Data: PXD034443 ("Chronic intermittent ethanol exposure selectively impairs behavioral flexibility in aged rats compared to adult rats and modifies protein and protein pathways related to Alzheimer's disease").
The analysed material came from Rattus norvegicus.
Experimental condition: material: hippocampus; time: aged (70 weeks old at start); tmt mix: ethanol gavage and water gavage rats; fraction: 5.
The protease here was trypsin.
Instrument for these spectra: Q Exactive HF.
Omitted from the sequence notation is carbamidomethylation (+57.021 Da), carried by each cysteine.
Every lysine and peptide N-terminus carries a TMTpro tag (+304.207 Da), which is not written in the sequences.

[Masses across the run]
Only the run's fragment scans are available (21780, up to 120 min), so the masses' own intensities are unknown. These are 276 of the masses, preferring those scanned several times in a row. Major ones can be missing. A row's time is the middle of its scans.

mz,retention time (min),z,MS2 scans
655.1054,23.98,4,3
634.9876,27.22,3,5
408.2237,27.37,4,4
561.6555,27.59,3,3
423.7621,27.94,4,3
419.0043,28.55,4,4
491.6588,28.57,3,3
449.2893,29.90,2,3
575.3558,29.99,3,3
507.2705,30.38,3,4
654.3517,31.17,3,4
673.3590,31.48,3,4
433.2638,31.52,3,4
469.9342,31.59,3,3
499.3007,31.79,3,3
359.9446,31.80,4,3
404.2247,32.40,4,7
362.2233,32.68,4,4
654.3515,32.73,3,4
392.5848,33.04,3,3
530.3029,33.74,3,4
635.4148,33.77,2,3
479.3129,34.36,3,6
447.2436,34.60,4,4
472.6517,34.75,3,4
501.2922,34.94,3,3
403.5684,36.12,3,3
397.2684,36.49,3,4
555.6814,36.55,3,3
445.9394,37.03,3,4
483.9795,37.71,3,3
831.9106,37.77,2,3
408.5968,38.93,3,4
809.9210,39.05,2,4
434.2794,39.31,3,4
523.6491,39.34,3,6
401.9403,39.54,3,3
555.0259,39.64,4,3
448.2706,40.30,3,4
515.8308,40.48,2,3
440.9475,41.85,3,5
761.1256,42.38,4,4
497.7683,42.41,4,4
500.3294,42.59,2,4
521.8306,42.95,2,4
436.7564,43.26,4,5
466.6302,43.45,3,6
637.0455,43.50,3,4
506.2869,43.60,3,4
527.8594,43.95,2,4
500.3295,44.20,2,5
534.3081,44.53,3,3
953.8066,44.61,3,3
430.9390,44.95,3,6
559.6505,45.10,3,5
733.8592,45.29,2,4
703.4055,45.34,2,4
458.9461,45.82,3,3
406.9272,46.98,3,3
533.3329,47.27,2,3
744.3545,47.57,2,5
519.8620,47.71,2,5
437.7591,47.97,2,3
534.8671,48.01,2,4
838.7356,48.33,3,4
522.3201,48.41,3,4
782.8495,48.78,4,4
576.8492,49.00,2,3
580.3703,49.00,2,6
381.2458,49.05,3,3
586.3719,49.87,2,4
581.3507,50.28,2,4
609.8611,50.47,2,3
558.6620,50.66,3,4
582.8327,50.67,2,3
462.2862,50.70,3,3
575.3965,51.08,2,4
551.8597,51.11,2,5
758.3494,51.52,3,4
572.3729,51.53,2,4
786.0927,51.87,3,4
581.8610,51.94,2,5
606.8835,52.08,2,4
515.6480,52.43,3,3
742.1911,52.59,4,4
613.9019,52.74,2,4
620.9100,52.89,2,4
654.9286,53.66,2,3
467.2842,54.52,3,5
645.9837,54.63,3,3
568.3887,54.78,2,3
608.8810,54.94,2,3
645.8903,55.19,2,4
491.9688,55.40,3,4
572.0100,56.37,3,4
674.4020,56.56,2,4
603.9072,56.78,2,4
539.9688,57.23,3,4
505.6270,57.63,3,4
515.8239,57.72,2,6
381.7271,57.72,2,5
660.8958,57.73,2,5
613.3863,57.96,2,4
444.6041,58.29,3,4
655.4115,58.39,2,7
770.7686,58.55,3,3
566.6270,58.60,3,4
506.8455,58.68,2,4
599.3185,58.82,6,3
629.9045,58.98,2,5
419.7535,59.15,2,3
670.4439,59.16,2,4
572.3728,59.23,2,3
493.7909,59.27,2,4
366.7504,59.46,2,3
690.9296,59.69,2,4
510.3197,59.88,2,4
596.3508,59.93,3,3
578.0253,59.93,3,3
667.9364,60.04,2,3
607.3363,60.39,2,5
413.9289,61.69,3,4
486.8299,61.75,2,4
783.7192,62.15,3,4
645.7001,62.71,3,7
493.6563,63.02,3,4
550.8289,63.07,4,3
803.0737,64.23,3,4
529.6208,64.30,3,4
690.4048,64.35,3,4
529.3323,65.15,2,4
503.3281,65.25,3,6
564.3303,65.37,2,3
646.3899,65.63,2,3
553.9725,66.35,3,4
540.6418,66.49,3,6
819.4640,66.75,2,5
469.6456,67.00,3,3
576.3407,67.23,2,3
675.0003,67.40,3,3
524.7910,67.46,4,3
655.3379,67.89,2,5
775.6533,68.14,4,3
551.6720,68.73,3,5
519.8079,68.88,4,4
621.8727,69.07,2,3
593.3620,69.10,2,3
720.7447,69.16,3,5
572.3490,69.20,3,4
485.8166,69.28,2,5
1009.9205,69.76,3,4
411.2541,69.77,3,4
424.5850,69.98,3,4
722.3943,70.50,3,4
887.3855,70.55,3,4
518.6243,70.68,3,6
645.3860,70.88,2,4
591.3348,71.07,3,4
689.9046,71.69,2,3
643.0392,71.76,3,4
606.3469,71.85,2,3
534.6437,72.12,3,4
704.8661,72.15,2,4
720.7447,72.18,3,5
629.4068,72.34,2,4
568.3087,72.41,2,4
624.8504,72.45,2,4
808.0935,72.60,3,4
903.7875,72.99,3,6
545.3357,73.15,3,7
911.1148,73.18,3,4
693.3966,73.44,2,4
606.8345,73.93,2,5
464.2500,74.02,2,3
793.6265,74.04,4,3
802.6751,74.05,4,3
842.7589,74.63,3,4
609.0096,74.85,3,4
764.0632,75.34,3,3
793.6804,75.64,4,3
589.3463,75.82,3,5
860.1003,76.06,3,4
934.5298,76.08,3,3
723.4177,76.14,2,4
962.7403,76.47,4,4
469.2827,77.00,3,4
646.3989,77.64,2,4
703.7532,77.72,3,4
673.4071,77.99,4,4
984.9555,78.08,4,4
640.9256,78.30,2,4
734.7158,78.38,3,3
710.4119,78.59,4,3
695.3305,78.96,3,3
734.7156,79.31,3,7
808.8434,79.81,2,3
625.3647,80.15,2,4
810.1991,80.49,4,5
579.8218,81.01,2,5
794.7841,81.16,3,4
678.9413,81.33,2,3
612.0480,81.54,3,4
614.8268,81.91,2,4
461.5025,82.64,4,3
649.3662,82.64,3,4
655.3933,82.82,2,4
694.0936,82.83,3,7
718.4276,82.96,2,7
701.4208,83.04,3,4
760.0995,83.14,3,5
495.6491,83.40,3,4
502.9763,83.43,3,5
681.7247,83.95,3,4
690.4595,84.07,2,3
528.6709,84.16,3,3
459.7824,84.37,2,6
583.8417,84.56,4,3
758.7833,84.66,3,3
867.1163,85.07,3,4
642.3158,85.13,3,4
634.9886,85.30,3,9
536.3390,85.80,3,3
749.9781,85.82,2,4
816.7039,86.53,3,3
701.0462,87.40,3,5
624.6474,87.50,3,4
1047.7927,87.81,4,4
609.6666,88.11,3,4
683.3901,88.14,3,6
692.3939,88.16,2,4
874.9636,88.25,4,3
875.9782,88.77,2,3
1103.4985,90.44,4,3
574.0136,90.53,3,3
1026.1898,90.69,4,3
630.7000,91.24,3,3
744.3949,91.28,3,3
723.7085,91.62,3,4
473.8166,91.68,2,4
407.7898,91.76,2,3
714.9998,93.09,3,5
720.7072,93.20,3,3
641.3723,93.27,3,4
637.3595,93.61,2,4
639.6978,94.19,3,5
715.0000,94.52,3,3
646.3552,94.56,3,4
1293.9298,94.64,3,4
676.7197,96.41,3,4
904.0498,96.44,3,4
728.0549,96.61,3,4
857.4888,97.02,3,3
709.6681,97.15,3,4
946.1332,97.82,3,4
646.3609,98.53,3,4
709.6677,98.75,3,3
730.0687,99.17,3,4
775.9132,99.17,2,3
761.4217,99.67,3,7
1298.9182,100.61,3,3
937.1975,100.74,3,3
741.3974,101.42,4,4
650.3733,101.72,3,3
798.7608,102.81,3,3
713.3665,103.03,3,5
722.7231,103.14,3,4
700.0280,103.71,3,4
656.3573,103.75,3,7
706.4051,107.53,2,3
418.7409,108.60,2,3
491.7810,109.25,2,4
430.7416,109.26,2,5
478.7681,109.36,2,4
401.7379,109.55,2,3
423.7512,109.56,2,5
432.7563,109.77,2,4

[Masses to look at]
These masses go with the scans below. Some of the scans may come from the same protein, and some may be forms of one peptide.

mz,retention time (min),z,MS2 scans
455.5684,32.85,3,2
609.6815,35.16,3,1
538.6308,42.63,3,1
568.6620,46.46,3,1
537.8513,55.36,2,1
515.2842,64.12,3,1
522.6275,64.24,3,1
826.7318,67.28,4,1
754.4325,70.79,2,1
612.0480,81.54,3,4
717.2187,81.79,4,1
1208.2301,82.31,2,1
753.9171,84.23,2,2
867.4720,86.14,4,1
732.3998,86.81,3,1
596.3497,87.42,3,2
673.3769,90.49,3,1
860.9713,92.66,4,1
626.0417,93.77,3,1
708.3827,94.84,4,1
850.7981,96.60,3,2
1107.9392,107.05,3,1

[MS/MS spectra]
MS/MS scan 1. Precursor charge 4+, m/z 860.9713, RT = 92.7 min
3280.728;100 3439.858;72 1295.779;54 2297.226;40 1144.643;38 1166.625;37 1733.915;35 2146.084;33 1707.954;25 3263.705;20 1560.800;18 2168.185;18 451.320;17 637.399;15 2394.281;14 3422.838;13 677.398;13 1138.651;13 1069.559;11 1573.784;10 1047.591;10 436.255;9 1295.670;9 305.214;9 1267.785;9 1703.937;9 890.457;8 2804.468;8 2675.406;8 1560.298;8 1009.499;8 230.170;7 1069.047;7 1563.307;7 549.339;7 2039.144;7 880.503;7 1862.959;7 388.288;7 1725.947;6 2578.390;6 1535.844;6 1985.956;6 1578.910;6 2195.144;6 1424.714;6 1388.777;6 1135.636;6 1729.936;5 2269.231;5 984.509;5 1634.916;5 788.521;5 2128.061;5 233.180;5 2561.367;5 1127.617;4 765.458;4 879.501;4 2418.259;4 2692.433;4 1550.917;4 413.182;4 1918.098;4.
Peak assignments:
* 451.320 = y1
* 637.399 = y2
* 765.458 = y3
* 879.501 = y4
* 1047.591 = y6
* 1144.643 = y7
* 1295.670 = y8
* 1424.714 = y9
* 1733.915 = y12
* 1862.959 = y13
* 2146.084 = y15
* 2578.390 = y16
* 436.255 = b1
* 549.339 = b2
* 677.398 = b3
* 1295.779 = b5
* 1578.910 = b7
* 1707.954 = b8
* 1918.098 = b10
* 2297.226 = b13
* 2394.281 = b14
* 2804.468 = b18
* 1127.617 = y7-NH3
* 2128.061 = y15-H2O
* 2561.367 = y16-NH3
* 1267.785 = a5
* 1550.917 = a7
* 2269.231 = a13
* 413.182 = int PWE
* 305.214 = cleaved tag
Match: MLQWKPWEPLVEEPPANQWK + a sodium ion in place of a proton (+21.982 Da) (site open) (fairly confident)
From: NADH dehydrogenase [ubiquinone] 1 alpha subcomplex subunit 5 (Ndufa5, Q63362)

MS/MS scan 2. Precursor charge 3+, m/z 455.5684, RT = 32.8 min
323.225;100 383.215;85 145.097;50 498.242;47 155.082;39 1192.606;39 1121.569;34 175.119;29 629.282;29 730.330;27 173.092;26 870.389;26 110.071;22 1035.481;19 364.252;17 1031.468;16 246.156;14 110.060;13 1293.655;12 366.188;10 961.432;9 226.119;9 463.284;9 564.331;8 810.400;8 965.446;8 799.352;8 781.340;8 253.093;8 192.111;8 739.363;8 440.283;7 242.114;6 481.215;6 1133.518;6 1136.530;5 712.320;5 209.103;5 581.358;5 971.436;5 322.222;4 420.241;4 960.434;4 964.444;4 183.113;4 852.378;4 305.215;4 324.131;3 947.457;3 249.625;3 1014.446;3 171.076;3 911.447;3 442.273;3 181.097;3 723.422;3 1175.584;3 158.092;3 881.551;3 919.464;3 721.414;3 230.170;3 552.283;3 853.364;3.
Peak assignments:
* 175.119 = y1
* 246.156 = y2
* 383.215 = y3
* 192.111 = y3++
* 498.242 = y4
* 249.625 = y4++
* 629.282 = y5
* 730.330 = y6
* 158.092 = y1-NH3
* 366.188 = y3-NH3
* 481.215 = y4-NH3
* 712.320 = y6-H2O
* 799.352 = y7-H2O
* 870.389 = y8-H2O
* 971.436 = y9-H2O
* 324.131 = int DHA
* 110.071 = H immonium
* 305.215 = cleaved tag
Match: ATASTMDHAR (confident)
From: Myelin basic protein (Mbp, P02688)

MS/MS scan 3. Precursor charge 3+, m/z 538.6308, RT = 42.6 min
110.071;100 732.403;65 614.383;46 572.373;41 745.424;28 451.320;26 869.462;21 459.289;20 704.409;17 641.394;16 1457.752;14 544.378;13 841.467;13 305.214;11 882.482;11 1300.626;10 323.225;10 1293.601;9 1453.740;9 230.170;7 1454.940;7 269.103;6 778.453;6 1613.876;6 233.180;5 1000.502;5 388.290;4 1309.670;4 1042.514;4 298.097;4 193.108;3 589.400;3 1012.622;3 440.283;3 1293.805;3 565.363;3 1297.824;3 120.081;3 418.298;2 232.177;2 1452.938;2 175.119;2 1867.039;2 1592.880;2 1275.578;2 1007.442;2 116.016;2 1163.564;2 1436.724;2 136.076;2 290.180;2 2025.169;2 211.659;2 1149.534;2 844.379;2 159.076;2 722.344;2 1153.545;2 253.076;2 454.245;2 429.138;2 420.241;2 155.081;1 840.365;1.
Peak assignments:
* 451.320 = y1
* 614.383 = y2
* 745.424 = y3
* 882.482 = y4
* 1042.514 = y5
* 459.289 = b2
* 572.373 = b3
* 732.403 = b4
* 869.462 = b5
* 1000.502 = b6
* 1163.564 = b7
* 544.378 = a3
* 704.409 = a4
* 841.467 = a5
* 1613.876 = precursor
* 298.097 = int CH
* 429.138 = int CHM
* 110.071 = H immonium
* 136.076 = Y immonium
* 305.214 = cleaved tag
Match: PGLCHMYK (confident)
From: Myelin basic protein (Mbp, P02688)

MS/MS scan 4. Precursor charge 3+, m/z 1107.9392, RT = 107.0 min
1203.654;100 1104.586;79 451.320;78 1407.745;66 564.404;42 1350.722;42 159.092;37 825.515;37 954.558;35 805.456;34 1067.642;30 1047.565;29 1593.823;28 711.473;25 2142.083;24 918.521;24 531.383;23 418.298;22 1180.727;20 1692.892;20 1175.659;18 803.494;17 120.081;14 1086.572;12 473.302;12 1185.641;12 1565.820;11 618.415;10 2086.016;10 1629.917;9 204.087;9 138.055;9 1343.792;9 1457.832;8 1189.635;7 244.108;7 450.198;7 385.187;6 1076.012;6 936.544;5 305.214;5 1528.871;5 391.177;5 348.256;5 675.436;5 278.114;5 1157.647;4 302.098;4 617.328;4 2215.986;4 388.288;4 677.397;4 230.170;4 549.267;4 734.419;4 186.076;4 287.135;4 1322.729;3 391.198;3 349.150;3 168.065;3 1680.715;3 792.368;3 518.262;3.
Peak assignments:
* 451.320 = y1
* 564.404 = y2
* 711.473 = y3
* 825.515 = y4
* 954.558 = y5
* 1067.642 = y6
* 1180.727 = y7
* 1343.792 = y8
* 1457.832 = y9
* 1528.871 = y10
* 1629.917 = y11
* 418.298 = b1
* 531.383 = b2
* 618.415 = b3
* 675.436 = b4
* 803.494 = b5
* 918.521 = b6
* 1047.565 = b7
* 1104.586 = b8
* 1203.654 = b9
* 1350.722 = b10
* 1407.745 = b11
* 1593.823 = b12
* 1692.892 = b13
* 2142.083 = b17
* 936.544 = y5-H2O
* 1086.572 = b8-H2O
* 1185.641 = b9-H2O
* 1175.659 = a9
* 1322.729 = a10
* 1565.820 = a12
* 244.108 = int GW
* 278.114 = int NY
* 287.135 = int TAN
* 302.098 = int DEG
* 349.150 = int ANY
* 391.177 = int FGW
* 391.198 = int NYL
* 450.198 = int TANY
* 120.081 = F immonium
* 159.092 = W immonium
* 305.214 = cleaved tag
Match: ILSGQDEGVFGWVTANYLLENFIK (confident)
From: Ectonucleoside triphosphate diphosphohydrolase 2 (Entpd2, O35795)

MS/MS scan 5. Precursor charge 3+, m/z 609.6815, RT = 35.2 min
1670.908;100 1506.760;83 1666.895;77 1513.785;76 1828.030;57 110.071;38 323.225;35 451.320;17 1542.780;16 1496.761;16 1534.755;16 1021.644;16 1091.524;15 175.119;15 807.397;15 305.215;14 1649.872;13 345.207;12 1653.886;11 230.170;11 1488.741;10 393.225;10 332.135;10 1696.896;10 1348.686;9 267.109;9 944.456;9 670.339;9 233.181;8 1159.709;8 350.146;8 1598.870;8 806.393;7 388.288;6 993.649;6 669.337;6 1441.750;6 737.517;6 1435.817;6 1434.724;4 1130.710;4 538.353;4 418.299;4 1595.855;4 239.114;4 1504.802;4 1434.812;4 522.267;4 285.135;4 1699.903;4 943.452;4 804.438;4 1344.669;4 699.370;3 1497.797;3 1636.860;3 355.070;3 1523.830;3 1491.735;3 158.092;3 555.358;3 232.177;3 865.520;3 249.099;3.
Peak assignments:
* 175.119 = y1
* 393.225 = y3
* 522.267 = y4
* 669.337 = y5
* 806.393 = y6
* 943.452 = y7
* 737.517 = b1
* 1021.644 = b3
* 1434.812 = b6
* 158.092 = y1-NH3
* 993.649 = a3
* 110.071 = H immonium
* 305.215 = cleaved tag
* 1435.817 = b6 isotope
Match: KFHHFEAFR (fairly confident)
From: Clavesin-2 (Clvs2, A6JUQ6)

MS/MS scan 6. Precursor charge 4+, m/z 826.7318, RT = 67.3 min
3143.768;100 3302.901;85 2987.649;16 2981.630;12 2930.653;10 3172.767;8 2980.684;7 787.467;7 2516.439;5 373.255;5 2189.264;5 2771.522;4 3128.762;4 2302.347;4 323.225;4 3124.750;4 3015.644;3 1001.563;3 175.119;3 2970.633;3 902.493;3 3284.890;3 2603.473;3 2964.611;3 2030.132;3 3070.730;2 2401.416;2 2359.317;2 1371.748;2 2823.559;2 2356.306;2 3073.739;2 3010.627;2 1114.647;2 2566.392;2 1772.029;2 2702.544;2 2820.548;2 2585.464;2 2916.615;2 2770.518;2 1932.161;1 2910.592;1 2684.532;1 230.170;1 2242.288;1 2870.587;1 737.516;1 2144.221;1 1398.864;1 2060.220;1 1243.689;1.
Peak assignments: no ion series assigned
Match: unknown

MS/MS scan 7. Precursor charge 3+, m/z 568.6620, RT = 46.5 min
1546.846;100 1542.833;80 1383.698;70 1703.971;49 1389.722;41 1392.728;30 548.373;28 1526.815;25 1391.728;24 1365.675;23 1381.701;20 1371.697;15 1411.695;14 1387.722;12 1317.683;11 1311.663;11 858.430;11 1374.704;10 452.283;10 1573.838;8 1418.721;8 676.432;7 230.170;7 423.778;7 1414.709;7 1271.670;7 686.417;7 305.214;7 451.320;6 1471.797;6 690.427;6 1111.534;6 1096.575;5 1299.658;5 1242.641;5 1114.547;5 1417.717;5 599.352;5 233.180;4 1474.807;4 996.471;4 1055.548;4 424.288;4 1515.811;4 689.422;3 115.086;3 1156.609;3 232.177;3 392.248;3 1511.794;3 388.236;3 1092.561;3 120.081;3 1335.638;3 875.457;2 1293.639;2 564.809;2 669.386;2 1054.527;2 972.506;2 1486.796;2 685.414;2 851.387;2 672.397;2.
Peak assignments:
* 451.320 = y1
* 548.373 = y2
* 676.432 = y4
* 423.778 = y5++
* 452.283 = b1
* 599.352 = b2
* 858.430 = b5
* 1156.609 = b8
* 424.288 = a1
* 1703.971 = precursor
* 120.081 = F immonium
* 305.214 = cleaved tag
Match: FFSGDR(me)GAPK (tentative)
From: Myelin basic protein (Mbp, P02688), if the peptide is right

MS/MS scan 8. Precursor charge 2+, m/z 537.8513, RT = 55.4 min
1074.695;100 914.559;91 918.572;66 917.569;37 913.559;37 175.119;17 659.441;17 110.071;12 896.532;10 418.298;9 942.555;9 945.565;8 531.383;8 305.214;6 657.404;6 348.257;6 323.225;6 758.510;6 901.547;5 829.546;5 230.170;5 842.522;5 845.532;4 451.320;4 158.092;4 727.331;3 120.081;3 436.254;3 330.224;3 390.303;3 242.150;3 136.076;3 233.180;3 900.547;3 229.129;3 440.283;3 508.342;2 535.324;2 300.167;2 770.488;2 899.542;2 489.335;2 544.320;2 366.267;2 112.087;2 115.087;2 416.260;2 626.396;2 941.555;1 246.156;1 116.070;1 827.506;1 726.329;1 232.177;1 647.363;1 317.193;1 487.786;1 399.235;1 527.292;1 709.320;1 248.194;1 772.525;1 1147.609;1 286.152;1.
Peak assignments:
* 175.119 = y1
* 246.156 = y2
* 317.193 = y3
* 416.260 = y4
* 544.320 = y5
* 657.404 = y6
* 418.298 = b1
* 531.383 = b2
* 659.441 = b3
* 758.510 = b4
* 829.546 = b5
* 158.092 = y1-NH3
* 229.129 = y2-NH3
* 300.167 = y3-NH3
* 399.235 = y4-NH3
* 527.292 = y5-NH3
* 390.303 = a1
* 1074.695 = precursor
* 112.087 = R-NH3 immonium
* 305.214 = cleaved tag
Match: LLQVAAR (confident)
From: GRIP and coiled-coil domain-containing protein 1 (Gcc1, A6IEA5)

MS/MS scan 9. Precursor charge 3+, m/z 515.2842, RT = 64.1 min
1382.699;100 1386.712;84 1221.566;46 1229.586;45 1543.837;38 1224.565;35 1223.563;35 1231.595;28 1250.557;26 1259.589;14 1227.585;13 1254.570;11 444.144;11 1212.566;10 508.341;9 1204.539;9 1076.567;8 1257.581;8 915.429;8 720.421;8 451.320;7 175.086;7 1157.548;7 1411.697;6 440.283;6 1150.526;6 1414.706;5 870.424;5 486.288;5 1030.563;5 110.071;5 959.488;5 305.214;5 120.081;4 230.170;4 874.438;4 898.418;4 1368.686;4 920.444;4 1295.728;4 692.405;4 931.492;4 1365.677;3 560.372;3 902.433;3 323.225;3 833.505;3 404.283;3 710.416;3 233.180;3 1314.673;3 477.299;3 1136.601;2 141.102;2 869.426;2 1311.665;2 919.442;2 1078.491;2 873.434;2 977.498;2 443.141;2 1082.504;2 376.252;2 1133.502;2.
Peak assignments: no ion series assigned
Match: unknown

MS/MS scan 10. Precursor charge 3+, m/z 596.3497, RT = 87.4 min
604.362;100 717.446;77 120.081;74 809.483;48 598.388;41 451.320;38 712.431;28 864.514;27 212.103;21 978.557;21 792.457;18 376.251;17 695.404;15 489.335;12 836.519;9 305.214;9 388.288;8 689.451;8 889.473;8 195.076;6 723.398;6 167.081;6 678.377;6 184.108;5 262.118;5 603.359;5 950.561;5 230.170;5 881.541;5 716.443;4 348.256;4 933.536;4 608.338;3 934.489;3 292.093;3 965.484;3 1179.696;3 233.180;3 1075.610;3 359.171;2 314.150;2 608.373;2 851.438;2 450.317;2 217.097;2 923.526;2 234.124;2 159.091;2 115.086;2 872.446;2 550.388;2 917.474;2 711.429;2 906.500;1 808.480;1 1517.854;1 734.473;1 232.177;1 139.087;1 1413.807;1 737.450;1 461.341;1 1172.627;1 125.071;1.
Peak assignments:
* 451.320 = y1
* 598.388 = y2
* 712.431 = y3
* 809.483 = y4
* 923.526 = y5
* 376.251 = b1
* 489.335 = b2
* 604.362 = b3
* 717.446 = b4
* 864.514 = b5
* 978.557 = b6
* 1075.610 = b7
* 695.404 = y3-NH3
* 792.457 = y4-NH3
* 906.500 = y5-NH3
* 1172.627 = b8-NH3
* 348.256 = a1
* 461.341 = a2
* 689.451 = a4
* 836.519 = a5
* 950.561 = a6
* 184.108 = int NP-CO
* 212.103 = int NP
* 234.124 = int FN-CO
* 262.118 = int FN
* 359.171 = int FNP
* 120.081 = F immonium
* 305.214 = cleaved tag
Match: AIDLFNPNFK (confident)
From: Small ribosomal subunit protein mS23 (Mrps23, D3ZIN7)

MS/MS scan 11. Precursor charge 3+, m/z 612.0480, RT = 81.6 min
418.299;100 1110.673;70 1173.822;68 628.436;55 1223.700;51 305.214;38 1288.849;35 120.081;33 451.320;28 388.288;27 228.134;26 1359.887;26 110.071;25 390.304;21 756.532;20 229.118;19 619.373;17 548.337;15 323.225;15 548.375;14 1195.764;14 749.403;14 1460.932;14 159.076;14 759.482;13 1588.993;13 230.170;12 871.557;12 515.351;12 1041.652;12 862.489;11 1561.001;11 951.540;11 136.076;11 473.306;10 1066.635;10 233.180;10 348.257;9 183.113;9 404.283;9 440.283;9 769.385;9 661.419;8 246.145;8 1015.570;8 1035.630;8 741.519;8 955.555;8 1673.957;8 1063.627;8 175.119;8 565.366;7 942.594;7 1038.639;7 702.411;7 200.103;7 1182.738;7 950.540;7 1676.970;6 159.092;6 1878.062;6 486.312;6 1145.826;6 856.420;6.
Peak assignments:
* 246.145 = y2
* 418.299 = b1
* 515.351 = b2
* 628.436 = b3
* 741.519 = b4
* 1173.822 = b5
* 1288.849 = b6
* 1359.887 = b7
* 1460.932 = b8
* 759.482 = b9++
* 1588.993 = b10
* 228.134 = y2-H2O
* 229.118 = y2-NH3
* 390.304 = a1
* 1145.826 = a5
* 1561.001 = a10
* 619.373 = int KN(deam)A
* 661.419 = int IKN(deam)
* 756.532 = int PLIK
* 871.557 = int PLIKN(deam)
* 942.594 = int PLIKN(deam)A
* 305.214 = cleaved tag
Match: IPLIKN(deam)ATGAQV (confident)
From: Flotillin-2 (Flot2, Q9Z2S9)

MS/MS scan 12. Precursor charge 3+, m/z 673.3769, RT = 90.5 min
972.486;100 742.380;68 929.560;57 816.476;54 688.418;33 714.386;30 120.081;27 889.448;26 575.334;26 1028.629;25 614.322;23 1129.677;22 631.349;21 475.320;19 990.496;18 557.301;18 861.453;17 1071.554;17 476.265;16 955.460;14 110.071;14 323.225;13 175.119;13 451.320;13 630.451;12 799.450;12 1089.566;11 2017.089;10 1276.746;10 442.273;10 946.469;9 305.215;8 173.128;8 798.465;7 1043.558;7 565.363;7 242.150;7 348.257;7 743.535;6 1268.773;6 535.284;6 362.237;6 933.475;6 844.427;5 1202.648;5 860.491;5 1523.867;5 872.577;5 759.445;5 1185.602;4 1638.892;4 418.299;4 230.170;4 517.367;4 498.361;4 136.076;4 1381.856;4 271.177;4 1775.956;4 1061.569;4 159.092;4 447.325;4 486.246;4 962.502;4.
Peak assignments:
* 175.119 = y1
* 476.265 = y4
* 575.334 = y5
* 688.418 = y6
* 816.476 = y7
* 929.560 = y8
* 1028.629 = y9
* 1129.677 = y10
* 1276.746 = y11
* 442.273 = b1
* 557.301 = b2
* 614.322 = b3
* 742.380 = b4
* 889.448 = b5
* 990.496 = b6
* 1089.566 = b7
* 1202.648 = b8
* 271.177 = y2-NH3
* 799.450 = y7-NH3
* 972.486 = b6-H2O
* 1071.554 = b7-H2O
* 714.386 = a4
* 861.453 = a5
* 962.502 = a6
* 1061.569 = a7
* 242.150 = int IQ
* 110.071 = H immonium
* 120.081 = F immonium
* 305.215 = cleaved tag
Match: HDGQFTVIQLVGMLR (confident)
From: Ephrin type-A receptor 7 (Epha7, P54759)

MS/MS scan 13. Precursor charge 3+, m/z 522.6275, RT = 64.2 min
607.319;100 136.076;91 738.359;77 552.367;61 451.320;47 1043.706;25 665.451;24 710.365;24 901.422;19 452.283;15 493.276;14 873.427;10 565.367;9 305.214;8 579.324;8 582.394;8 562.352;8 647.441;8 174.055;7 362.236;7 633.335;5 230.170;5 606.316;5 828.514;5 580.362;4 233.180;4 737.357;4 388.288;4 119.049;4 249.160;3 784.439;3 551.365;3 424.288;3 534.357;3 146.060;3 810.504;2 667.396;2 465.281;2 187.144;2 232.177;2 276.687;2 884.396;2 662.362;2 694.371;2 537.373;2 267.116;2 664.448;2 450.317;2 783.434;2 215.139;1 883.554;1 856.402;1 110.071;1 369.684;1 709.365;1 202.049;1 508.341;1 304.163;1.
Peak assignments:
* 451.320 = y1
* 552.367 = y2
* 276.687 = y2++
* 665.451 = y3
* 828.514 = y4
* 362.236 = b1
* 493.276 = b2
* 607.319 = b3
* 738.359 = b4
* 901.422 = b5
* 534.357 = y2-H2O
* 647.441 = y3-H2O
* 810.504 = y4-H2O
* 884.396 = b5-NH3
* 465.281 = a2
* 579.324 = a3
* 710.365 = a4
* 873.427 = a5
* 783.434 = precursor++
* 187.144 = int LT-CO
* 215.139 = int LT
* 136.076 = Y immonium
* 305.214 = cleaved tag
Match: GMNMYLTK (confident)
From: Aminopeptidase (Npepps, F1M9V7)

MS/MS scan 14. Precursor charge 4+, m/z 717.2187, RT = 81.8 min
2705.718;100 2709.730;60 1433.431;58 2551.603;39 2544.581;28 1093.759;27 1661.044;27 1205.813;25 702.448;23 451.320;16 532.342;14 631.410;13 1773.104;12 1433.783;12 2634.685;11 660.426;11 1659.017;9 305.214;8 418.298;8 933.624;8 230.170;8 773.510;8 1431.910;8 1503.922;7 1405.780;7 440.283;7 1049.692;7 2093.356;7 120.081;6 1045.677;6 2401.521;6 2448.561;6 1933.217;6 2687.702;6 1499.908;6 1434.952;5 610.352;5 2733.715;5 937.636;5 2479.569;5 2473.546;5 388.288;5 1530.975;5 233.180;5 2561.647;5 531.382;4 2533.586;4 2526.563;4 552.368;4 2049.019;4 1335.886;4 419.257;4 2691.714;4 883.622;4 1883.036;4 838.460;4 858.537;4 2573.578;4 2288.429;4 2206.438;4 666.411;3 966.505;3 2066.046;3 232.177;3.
Peak assignments:
* 451.320 = y1
* 883.622 = y2
* 1093.759 = y4
* 1335.886 = y6
* 1434.952 = y7
* 1661.044 = y9
* 2093.356 = y10
* 2206.438 = y11
* 552.368 = y11++++
* 2448.561 = y13
* 418.298 = b1
* 531.382 = b2
* 660.426 = b3
* 773.510 = b4
* 1205.813 = b5
* 1431.910 = b7
* 1530.975 = b8
* 1773.104 = b10
* 1433.431 = precursor++
* 305.214 = cleaved tag
Match: LLEIKPEVELPLKK (confident)
From: Double PHD fingers 3 (Dpf3, D3Z9E7)

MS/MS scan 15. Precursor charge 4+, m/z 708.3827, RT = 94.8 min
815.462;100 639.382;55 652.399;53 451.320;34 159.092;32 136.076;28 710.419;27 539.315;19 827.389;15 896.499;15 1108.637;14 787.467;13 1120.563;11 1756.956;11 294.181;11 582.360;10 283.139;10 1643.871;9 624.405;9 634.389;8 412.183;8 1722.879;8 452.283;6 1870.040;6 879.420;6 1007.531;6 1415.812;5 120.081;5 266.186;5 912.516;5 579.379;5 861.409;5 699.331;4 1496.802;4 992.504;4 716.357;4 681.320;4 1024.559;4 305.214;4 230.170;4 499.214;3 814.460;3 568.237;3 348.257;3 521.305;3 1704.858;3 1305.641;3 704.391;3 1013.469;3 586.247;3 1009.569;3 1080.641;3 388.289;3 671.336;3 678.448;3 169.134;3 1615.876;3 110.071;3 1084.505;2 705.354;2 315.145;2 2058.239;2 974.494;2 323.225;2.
Peak assignments:
* 451.320 = y1
* 582.360 = y2
* 639.382 = y3
* 710.419 = y4
* 896.499 = y5
* 1024.559 = y6
* 1722.879 = y13
* 452.283 = b1
* 539.315 = b2
* 652.399 = b3
* 815.462 = b4
* 912.516 = b5
* 1009.569 = b6
* 1108.637 = b7
* 1007.531 = y6-NH3
* 1704.858 = y13-H2O
* 521.305 = b2-H2O
* 634.389 = b3-H2O
* 624.405 = a3
* 787.467 = a4
* 1080.641 = a7
* 283.139 = int PGQ
* 294.181 = int PPV
* 315.145 = int QW
* 412.183 = int PGQE
* 499.214 = int PGQES
* 586.247 = int PGQESS
* 120.081 = F immonium
* 136.076 = Y immonium
* 159.092 = W immonium
* 305.214 = cleaved tag
Match: FSIYPPVPGQESSLQWAGMK (confident)
From: Small ribosomal subunit protein uS11m (Mrps11, A6JC26)

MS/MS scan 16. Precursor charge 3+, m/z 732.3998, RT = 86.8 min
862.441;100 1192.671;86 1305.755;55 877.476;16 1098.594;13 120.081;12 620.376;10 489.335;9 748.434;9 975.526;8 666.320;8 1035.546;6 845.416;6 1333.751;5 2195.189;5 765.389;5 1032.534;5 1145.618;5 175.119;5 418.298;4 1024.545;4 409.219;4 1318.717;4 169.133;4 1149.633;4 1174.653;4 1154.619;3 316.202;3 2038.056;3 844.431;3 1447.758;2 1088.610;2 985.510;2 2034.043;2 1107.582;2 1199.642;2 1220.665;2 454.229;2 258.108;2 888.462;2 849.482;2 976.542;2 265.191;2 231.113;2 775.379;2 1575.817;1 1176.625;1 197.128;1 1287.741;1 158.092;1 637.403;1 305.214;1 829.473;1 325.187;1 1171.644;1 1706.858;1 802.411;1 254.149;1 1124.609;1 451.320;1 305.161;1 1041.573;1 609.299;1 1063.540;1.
Peak assignments:
* 175.119 = y1
* 409.219 = y3
* 609.299 = y5
* 666.320 = y6
* 765.389 = y7
* 862.441 = y8
* 975.526 = y9
* 1088.610 = y10
* 1318.717 = y12
* 1447.758 = y13
* 1575.817 = y14
* 1706.858 = y15
* 418.298 = b1
* 489.335 = b2
* 620.376 = b3
* 748.434 = b4
* 877.476 = b5
* 976.542 = b6
* 1107.582 = b7
* 1220.665 = b8
* 1333.751 = b9
* 158.092 = y1-NH3
* 305.161 = y2-NH3
* 844.431 = y8-H2O
* 845.416 = y8-NH3
* 849.482 = a5
* 1192.671 = a8
* 1305.755 = a9
* 2195.189 = precursor
* 169.133 = int PV-CO
* 197.128 = int PV
* 254.149 = int PVG
* 258.108 = int QE
* 325.187 = int PVGA
* 454.229 = int PVGAE
* 120.081 = F immonium
* 305.214 = cleaved tag
Match: LAMQEVMILPVGAESFR (leaning)

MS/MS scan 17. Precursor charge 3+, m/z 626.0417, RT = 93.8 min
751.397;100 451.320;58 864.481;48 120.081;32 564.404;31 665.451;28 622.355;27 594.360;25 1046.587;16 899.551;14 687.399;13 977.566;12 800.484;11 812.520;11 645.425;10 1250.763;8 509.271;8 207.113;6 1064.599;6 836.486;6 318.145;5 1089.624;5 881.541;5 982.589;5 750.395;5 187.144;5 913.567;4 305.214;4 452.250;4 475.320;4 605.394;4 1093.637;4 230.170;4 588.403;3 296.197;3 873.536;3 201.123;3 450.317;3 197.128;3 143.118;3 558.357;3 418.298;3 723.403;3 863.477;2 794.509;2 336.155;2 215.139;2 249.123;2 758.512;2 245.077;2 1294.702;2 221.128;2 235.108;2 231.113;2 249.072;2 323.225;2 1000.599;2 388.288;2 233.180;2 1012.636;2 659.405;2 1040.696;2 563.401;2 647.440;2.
Peak assignments:
* 451.320 = y1
* 564.404 = y2
* 665.451 = y3
* 812.520 = y4
* 899.551 = y5
* 1012.636 = y6
* 452.250 = b1
* 509.271 = b2
* 622.355 = b3
* 751.397 = b4
* 864.481 = b5
* 977.566 = b6
* 1064.599 = b7
* 647.440 = y3-H2O
* 794.509 = y4-H2O
* 881.541 = y5-H2O
* 558.357 = b3-CH4SO
* 687.399 = b4-CH4SO
* 800.484 = b5-CH4SO
* 913.567 = b6-CH4SO
* 1000.599 = b7-CH4SO
* 1046.587 = b7-H2O
* 1294.702 = b9-H2O
* 594.360 = a3
* 723.403 = a4
* 836.486 = a5
* 187.144 = int TI-CO
* 197.128 = int TI-H2O
* 201.123 = int LS
* 207.113 = int SF-CO
* 215.139 = int TI
* 221.128 = int FT-CO
* 231.113 = int FT-H2O
* 235.108 = int SF
* 249.123 = int FT
* 318.145 = int SFT-H2O
* 336.155 = int SFT
* 120.081 = F immonium
* 305.214 = cleaved tag
Match: M(ox)GIEILSFTIK (confident)
From: Flotillin-2 (Flot2, Q9Z2S9)

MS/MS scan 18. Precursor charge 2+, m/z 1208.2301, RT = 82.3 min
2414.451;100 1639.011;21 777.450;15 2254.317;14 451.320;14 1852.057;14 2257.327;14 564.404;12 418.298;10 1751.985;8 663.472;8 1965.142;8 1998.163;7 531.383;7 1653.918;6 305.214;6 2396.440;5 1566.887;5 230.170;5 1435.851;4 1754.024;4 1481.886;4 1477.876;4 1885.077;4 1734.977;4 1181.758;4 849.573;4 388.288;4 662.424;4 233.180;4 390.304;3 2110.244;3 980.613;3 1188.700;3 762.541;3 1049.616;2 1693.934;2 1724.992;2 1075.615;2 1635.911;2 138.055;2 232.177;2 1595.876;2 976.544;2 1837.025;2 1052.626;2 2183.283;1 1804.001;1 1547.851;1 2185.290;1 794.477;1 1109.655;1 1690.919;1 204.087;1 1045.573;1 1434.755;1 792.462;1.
Peak assignments:
* 451.320 = y1
* 564.404 = y2
* 663.472 = y3
* 762.541 = y4
* 849.573 = y5
* 980.613 = y6
* 1109.655 = y7
* 1639.011 = y9
* 1754.024 = y10
* 1885.077 = y11
* 1998.163 = y12
* 418.298 = b1
* 531.383 = b2
* 662.424 = b3
* 777.450 = b4
* 1435.851 = b7
* 1566.887 = b8
* 1653.918 = b9
* 1852.057 = b11
* 1965.142 = b12
* 1188.700 = y8-H2O
* 1635.911 = b9-H2O
* 1734.977 = b10-H2O
* 390.304 = a1
* 792.462 = int LMDK
* 305.214 = cleaved tag
Match: ILMDKPEMSVVLK (confident)
From: Aminopeptidase (Npepps, F1M9V7)

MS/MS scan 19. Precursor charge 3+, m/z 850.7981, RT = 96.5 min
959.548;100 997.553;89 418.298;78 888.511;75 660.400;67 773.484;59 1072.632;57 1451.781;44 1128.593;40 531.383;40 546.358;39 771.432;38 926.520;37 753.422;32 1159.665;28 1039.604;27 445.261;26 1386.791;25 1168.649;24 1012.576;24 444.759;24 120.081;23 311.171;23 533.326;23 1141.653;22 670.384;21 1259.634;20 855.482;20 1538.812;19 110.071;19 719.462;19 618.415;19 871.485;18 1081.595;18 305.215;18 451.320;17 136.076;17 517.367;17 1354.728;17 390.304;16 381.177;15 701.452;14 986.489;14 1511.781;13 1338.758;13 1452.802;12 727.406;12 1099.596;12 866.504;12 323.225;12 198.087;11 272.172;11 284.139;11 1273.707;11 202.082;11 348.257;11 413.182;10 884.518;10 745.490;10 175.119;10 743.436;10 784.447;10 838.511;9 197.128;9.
Peak assignments:
* 175.119 = y1
* 272.172 = y2
* 784.447 = y6
* 855.482 = y7
* 926.520 = y8
* 1039.604 = y9
* 1168.649 = y10
* 1354.728 = y11
* 1451.781 = y12
* 1538.812 = y13
* 418.298 = b1
* 533.326 = b2
* 670.384 = b3
* 771.432 = b4
* 884.518 = b5
* 1012.576 = b6
* 1511.781 = b10
* 753.422 = b4-H2O
* 866.504 = b5-H2O
* 1081.595 = b7-H2O
* 390.304 = a1
* 743.436 = a4
* 413.182 = int PWE
* 110.071 = H immonium
* 305.215 = cleaved tag
Match: LDHTLQSPWEIAAQWVVPR (confident)
From: FAM20 C-terminal domain-containing protein (Fam20b, A6ID16)

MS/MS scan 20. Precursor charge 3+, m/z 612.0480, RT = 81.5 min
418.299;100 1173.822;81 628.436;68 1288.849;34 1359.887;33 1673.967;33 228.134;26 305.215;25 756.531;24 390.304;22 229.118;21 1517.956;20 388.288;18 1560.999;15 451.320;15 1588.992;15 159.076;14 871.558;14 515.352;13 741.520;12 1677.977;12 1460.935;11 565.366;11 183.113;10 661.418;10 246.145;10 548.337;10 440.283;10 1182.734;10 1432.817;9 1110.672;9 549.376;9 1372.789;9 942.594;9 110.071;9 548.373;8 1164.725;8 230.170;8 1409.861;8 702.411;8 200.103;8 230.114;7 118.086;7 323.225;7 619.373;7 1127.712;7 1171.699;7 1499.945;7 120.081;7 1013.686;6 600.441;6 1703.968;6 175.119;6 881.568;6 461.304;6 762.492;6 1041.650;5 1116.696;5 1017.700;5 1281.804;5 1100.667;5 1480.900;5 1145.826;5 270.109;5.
The same precursor as scan 11 and at about the same time. The peaks in common include scan 11's b3, b4, b5, b6, b7, b8, b10 and y2.
Peak assignments:
* 118.086 = y1
* 246.145 = y2
* 418.299 = b1
* 515.352 = b2
* 628.436 = b3
* 741.520 = b4
* 1173.822 = b5
* 1288.849 = b6
* 1359.887 = b7
* 1460.935 = b8
* 1517.956 = b9
* 1588.992 = b10
* 228.134 = y2-H2O
* 229.118 = y2-NH3
* 1499.945 = b9-H2O
* 390.304 = a1
* 600.441 = a3
* 1145.826 = a5
* 1560.999 = a10
* 159.076 = int TG
* 200.103 = int AQ
* 230.114 = int ATG
* 548.337 = int KN(deam)
* 619.373 = int KN(deam)A
* 661.418 = int IKN(deam)
* 756.531 = int PLIK
* 871.558 = int PLIKN(deam)
* 942.594 = int PLIKN(deam)A
* 305.215 = cleaved tag
Match: IPLIKN(deam)ATGAQV (confident)
From: Flotillin-2 (Flot2, Q9Z2S9)

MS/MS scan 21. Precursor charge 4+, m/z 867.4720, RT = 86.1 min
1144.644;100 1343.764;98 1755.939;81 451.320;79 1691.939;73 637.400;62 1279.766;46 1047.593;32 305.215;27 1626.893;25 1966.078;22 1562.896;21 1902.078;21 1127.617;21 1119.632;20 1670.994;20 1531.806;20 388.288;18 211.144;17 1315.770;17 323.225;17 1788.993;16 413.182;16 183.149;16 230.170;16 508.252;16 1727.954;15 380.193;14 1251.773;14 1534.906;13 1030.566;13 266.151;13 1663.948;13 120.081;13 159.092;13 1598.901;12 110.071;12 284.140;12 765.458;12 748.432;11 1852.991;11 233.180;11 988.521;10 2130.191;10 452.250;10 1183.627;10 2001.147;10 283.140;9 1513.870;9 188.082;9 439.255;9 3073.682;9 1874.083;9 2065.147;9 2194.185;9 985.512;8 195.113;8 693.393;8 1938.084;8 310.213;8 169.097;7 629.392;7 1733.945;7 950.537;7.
Relative to scan 1, the neutral mass is about 26.00 Da heavier. Recurring here: that scan's y1, y2, y3, y6 and y7.
Peak assignments:
* 451.320 = y1
* 637.400 = y2
* 765.458 = y3
* 950.537 = y5
* 1047.593 = y6
* 1144.644 = y7
* 452.250 = b1
* 693.393 = b3
* 1343.764 = b5
* 1626.893 = b7
* 1755.939 = b8
* 1852.991 = b9
* 1966.078 = b10
* 2065.147 = b11
* 2194.185 = b12
* 748.432 = y3-NH3
* 1030.566 = y6-NH3
* 1127.617 = y7-NH3
* 629.392 = b3-CH4SO
* 1279.766 = b5-CH4SO
* 1562.896 = b7-CH4SO
* 1691.939 = b8-CH4SO
* 1788.993 = b9-CH4SO
* 1902.078 = b10-CH4SO
* 2001.147 = b11-CH4SO
* 2130.191 = b12-CH4SO
* 1315.770 = a5
* 1598.901 = a7
* 1727.954 = a8
* 1938.084 = a10
* 1733.945 = precursor++
* 169.097 = int PA
* 183.149 = int PL-CO
* 195.113 = int PP
* 211.144 = int PL
* 266.151 = int PPA
* 283.140 = int PAN
* 284.140 = int PW
* 310.213 = int PLV
* 380.193 = int PPAN
* 413.182 = int PWE
* 439.255 = int EPLV
* 508.252 = int PPANQ
* 159.092 = W immonium
* 305.215 = cleaved tag
Match: M(ox)LQW(diox)KPWEPLVEEPPANQWK (fairly confident)
From: NADH dehydrogenase [ubiquinone] 1 alpha subcomplex subunit 5 (Ndufa5, Q63362)

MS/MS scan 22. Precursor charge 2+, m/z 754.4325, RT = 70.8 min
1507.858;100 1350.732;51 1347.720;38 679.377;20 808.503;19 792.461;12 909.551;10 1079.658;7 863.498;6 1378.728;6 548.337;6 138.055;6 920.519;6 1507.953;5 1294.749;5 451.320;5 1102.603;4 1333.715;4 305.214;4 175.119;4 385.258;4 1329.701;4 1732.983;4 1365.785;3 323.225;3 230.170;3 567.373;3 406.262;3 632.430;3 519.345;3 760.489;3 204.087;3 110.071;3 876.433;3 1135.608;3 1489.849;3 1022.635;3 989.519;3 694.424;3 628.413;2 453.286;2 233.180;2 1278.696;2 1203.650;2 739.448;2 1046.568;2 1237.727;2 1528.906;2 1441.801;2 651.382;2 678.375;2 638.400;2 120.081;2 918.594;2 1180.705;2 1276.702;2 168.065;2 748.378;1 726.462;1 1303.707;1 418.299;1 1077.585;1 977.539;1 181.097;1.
Peak assignments:
* 175.119 = y1
* 748.378 = y7
* 876.433 = y8
* 989.519 = y9
* 1102.603 = y10
* 406.262 = b1
* 519.345 = b2
* 632.430 = b3
* 760.489 = b4
* 920.519 = b5
* 1507.858 = precursor
* 305.214 = cleaved tag
Match: TLIQCLGSVGR (fairly confident)
From: Cullin-associated and neddylation-dissociated 2 (putative) (Cand2, A0ABK0LUE2)

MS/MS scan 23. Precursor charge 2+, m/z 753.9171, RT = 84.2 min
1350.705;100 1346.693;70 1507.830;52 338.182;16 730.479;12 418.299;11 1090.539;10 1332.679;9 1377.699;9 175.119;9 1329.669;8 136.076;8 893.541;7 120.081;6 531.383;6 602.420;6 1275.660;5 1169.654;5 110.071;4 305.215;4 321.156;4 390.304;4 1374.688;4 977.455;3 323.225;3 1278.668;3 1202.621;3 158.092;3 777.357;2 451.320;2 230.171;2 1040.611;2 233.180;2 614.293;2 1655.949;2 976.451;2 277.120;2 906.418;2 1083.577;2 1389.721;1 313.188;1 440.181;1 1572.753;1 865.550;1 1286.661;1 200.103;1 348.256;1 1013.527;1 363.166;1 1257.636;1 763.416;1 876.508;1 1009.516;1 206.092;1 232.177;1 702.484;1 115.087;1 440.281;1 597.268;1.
Peak assignments:
* 175.119 = y1
* 338.182 = y2
* 614.293 = y4
* 777.357 = y5
* 976.451 = y7
* 418.299 = b1
* 531.383 = b2
* 602.420 = b3
* 730.479 = b4
* 893.541 = b5
* 1040.611 = b6
* 1169.654 = b7
* 158.092 = y1-NH3
* 321.156 = y2-NH3
* 597.268 = y4-NH3
* 876.508 = b5-NH3
* 390.304 = a1
* 702.484 = a4
* 865.550 = a5
* 313.188 = int LAQ
* 363.166 = int AQY
* 440.181 = int YFE
* 120.081 = F immonium
* 136.076 = Y immonium
* 305.215 = cleaved tag
Match: LLAQYFEYR (confident)
From: Clavesin-2 (Clvs2, A6JUQ6)

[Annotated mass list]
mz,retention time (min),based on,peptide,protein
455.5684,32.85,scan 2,ATASTMDHAR,Mbp
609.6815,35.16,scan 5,KFHHFEAFR,Clvs2
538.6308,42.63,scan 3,PGLCHMYK,Mbp
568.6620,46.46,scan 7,FFSGDR(me)GAPK (only a guess),"Mbp, if the peptide is right"
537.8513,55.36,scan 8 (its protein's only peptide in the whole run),LLQVAAR,Gcc1 (rests on one peptide)
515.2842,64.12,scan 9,unknown,-
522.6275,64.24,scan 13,GMNMYLTK,Npepps
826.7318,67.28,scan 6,unknown,-
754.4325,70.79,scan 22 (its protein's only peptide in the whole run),TLIQCLGSVGR,Cand2 (rests on one peptide)
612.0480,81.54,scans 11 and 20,IPLIKN(deam)ATGAQV,Flot2
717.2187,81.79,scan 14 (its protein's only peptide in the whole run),LLEIKPEVELPLKK,Dpf3 (rests on one peptide)
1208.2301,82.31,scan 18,ILMDKPEMSVVLK,Npepps
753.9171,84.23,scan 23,LLAQYFEYR,Clvs2
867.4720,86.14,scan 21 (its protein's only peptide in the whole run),M(ox)LQW(diox)KPWEPLVEEPPANQWK,Ndufa5 (rests on one peptide)
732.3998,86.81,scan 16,LAMQEVMILPVGAESFR (uncertain),-
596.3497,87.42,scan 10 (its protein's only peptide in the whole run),AIDLFNPNFK,Mrps23 (rests on one peptide)
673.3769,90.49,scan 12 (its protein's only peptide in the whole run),HDGQFTVIQLVGMLR,Epha7 (rests on one peptide)
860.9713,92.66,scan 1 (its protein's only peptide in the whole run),MLQWKPWEPLVEEPPANQWK with a sodium ion in place of a proton (+21.982 Da); the site is not settled,Ndufa5 (rests on one peptide)
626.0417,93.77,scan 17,M(ox)GIEILSFTIK,Flot2
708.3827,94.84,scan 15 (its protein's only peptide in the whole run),FSIYPPVPGQESSLQWAGMK,Mrps11 (rests on one peptide)
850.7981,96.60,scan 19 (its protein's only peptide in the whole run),LDHTLQSPWEIAAQWVVPR,Fam20b (rests on one peptide)
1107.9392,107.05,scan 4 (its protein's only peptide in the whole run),ILSGQDEGVFGWVTANYLLENFIK,Entpd2 (rests on one peptide)

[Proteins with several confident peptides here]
- Scans 2 and 3: 2 peptides of Myelin basic protein (Mbp, P02688). These scans cover residues 17-26 and 78-85 of its 195 residues. Scan 7 may belong here too.
- Scans 5 and 23: 2 peptides of Clavesin-2 (Clvs2, A6JUQ6). These scans cover residues 62-79 of its 327 residues.
- Scans 11, 17 and 20: 2 peptides of Flotillin-2 (Flot2, Q9Z2S9). These scans cover residues 145-155 and 417-428 of its 428 residues.
- Scans 13 and 18: 2 peptides of Aminopeptidase (Npepps, F1M9V7). These scans cover residues 461-468 and 560-572 of its 920 residues.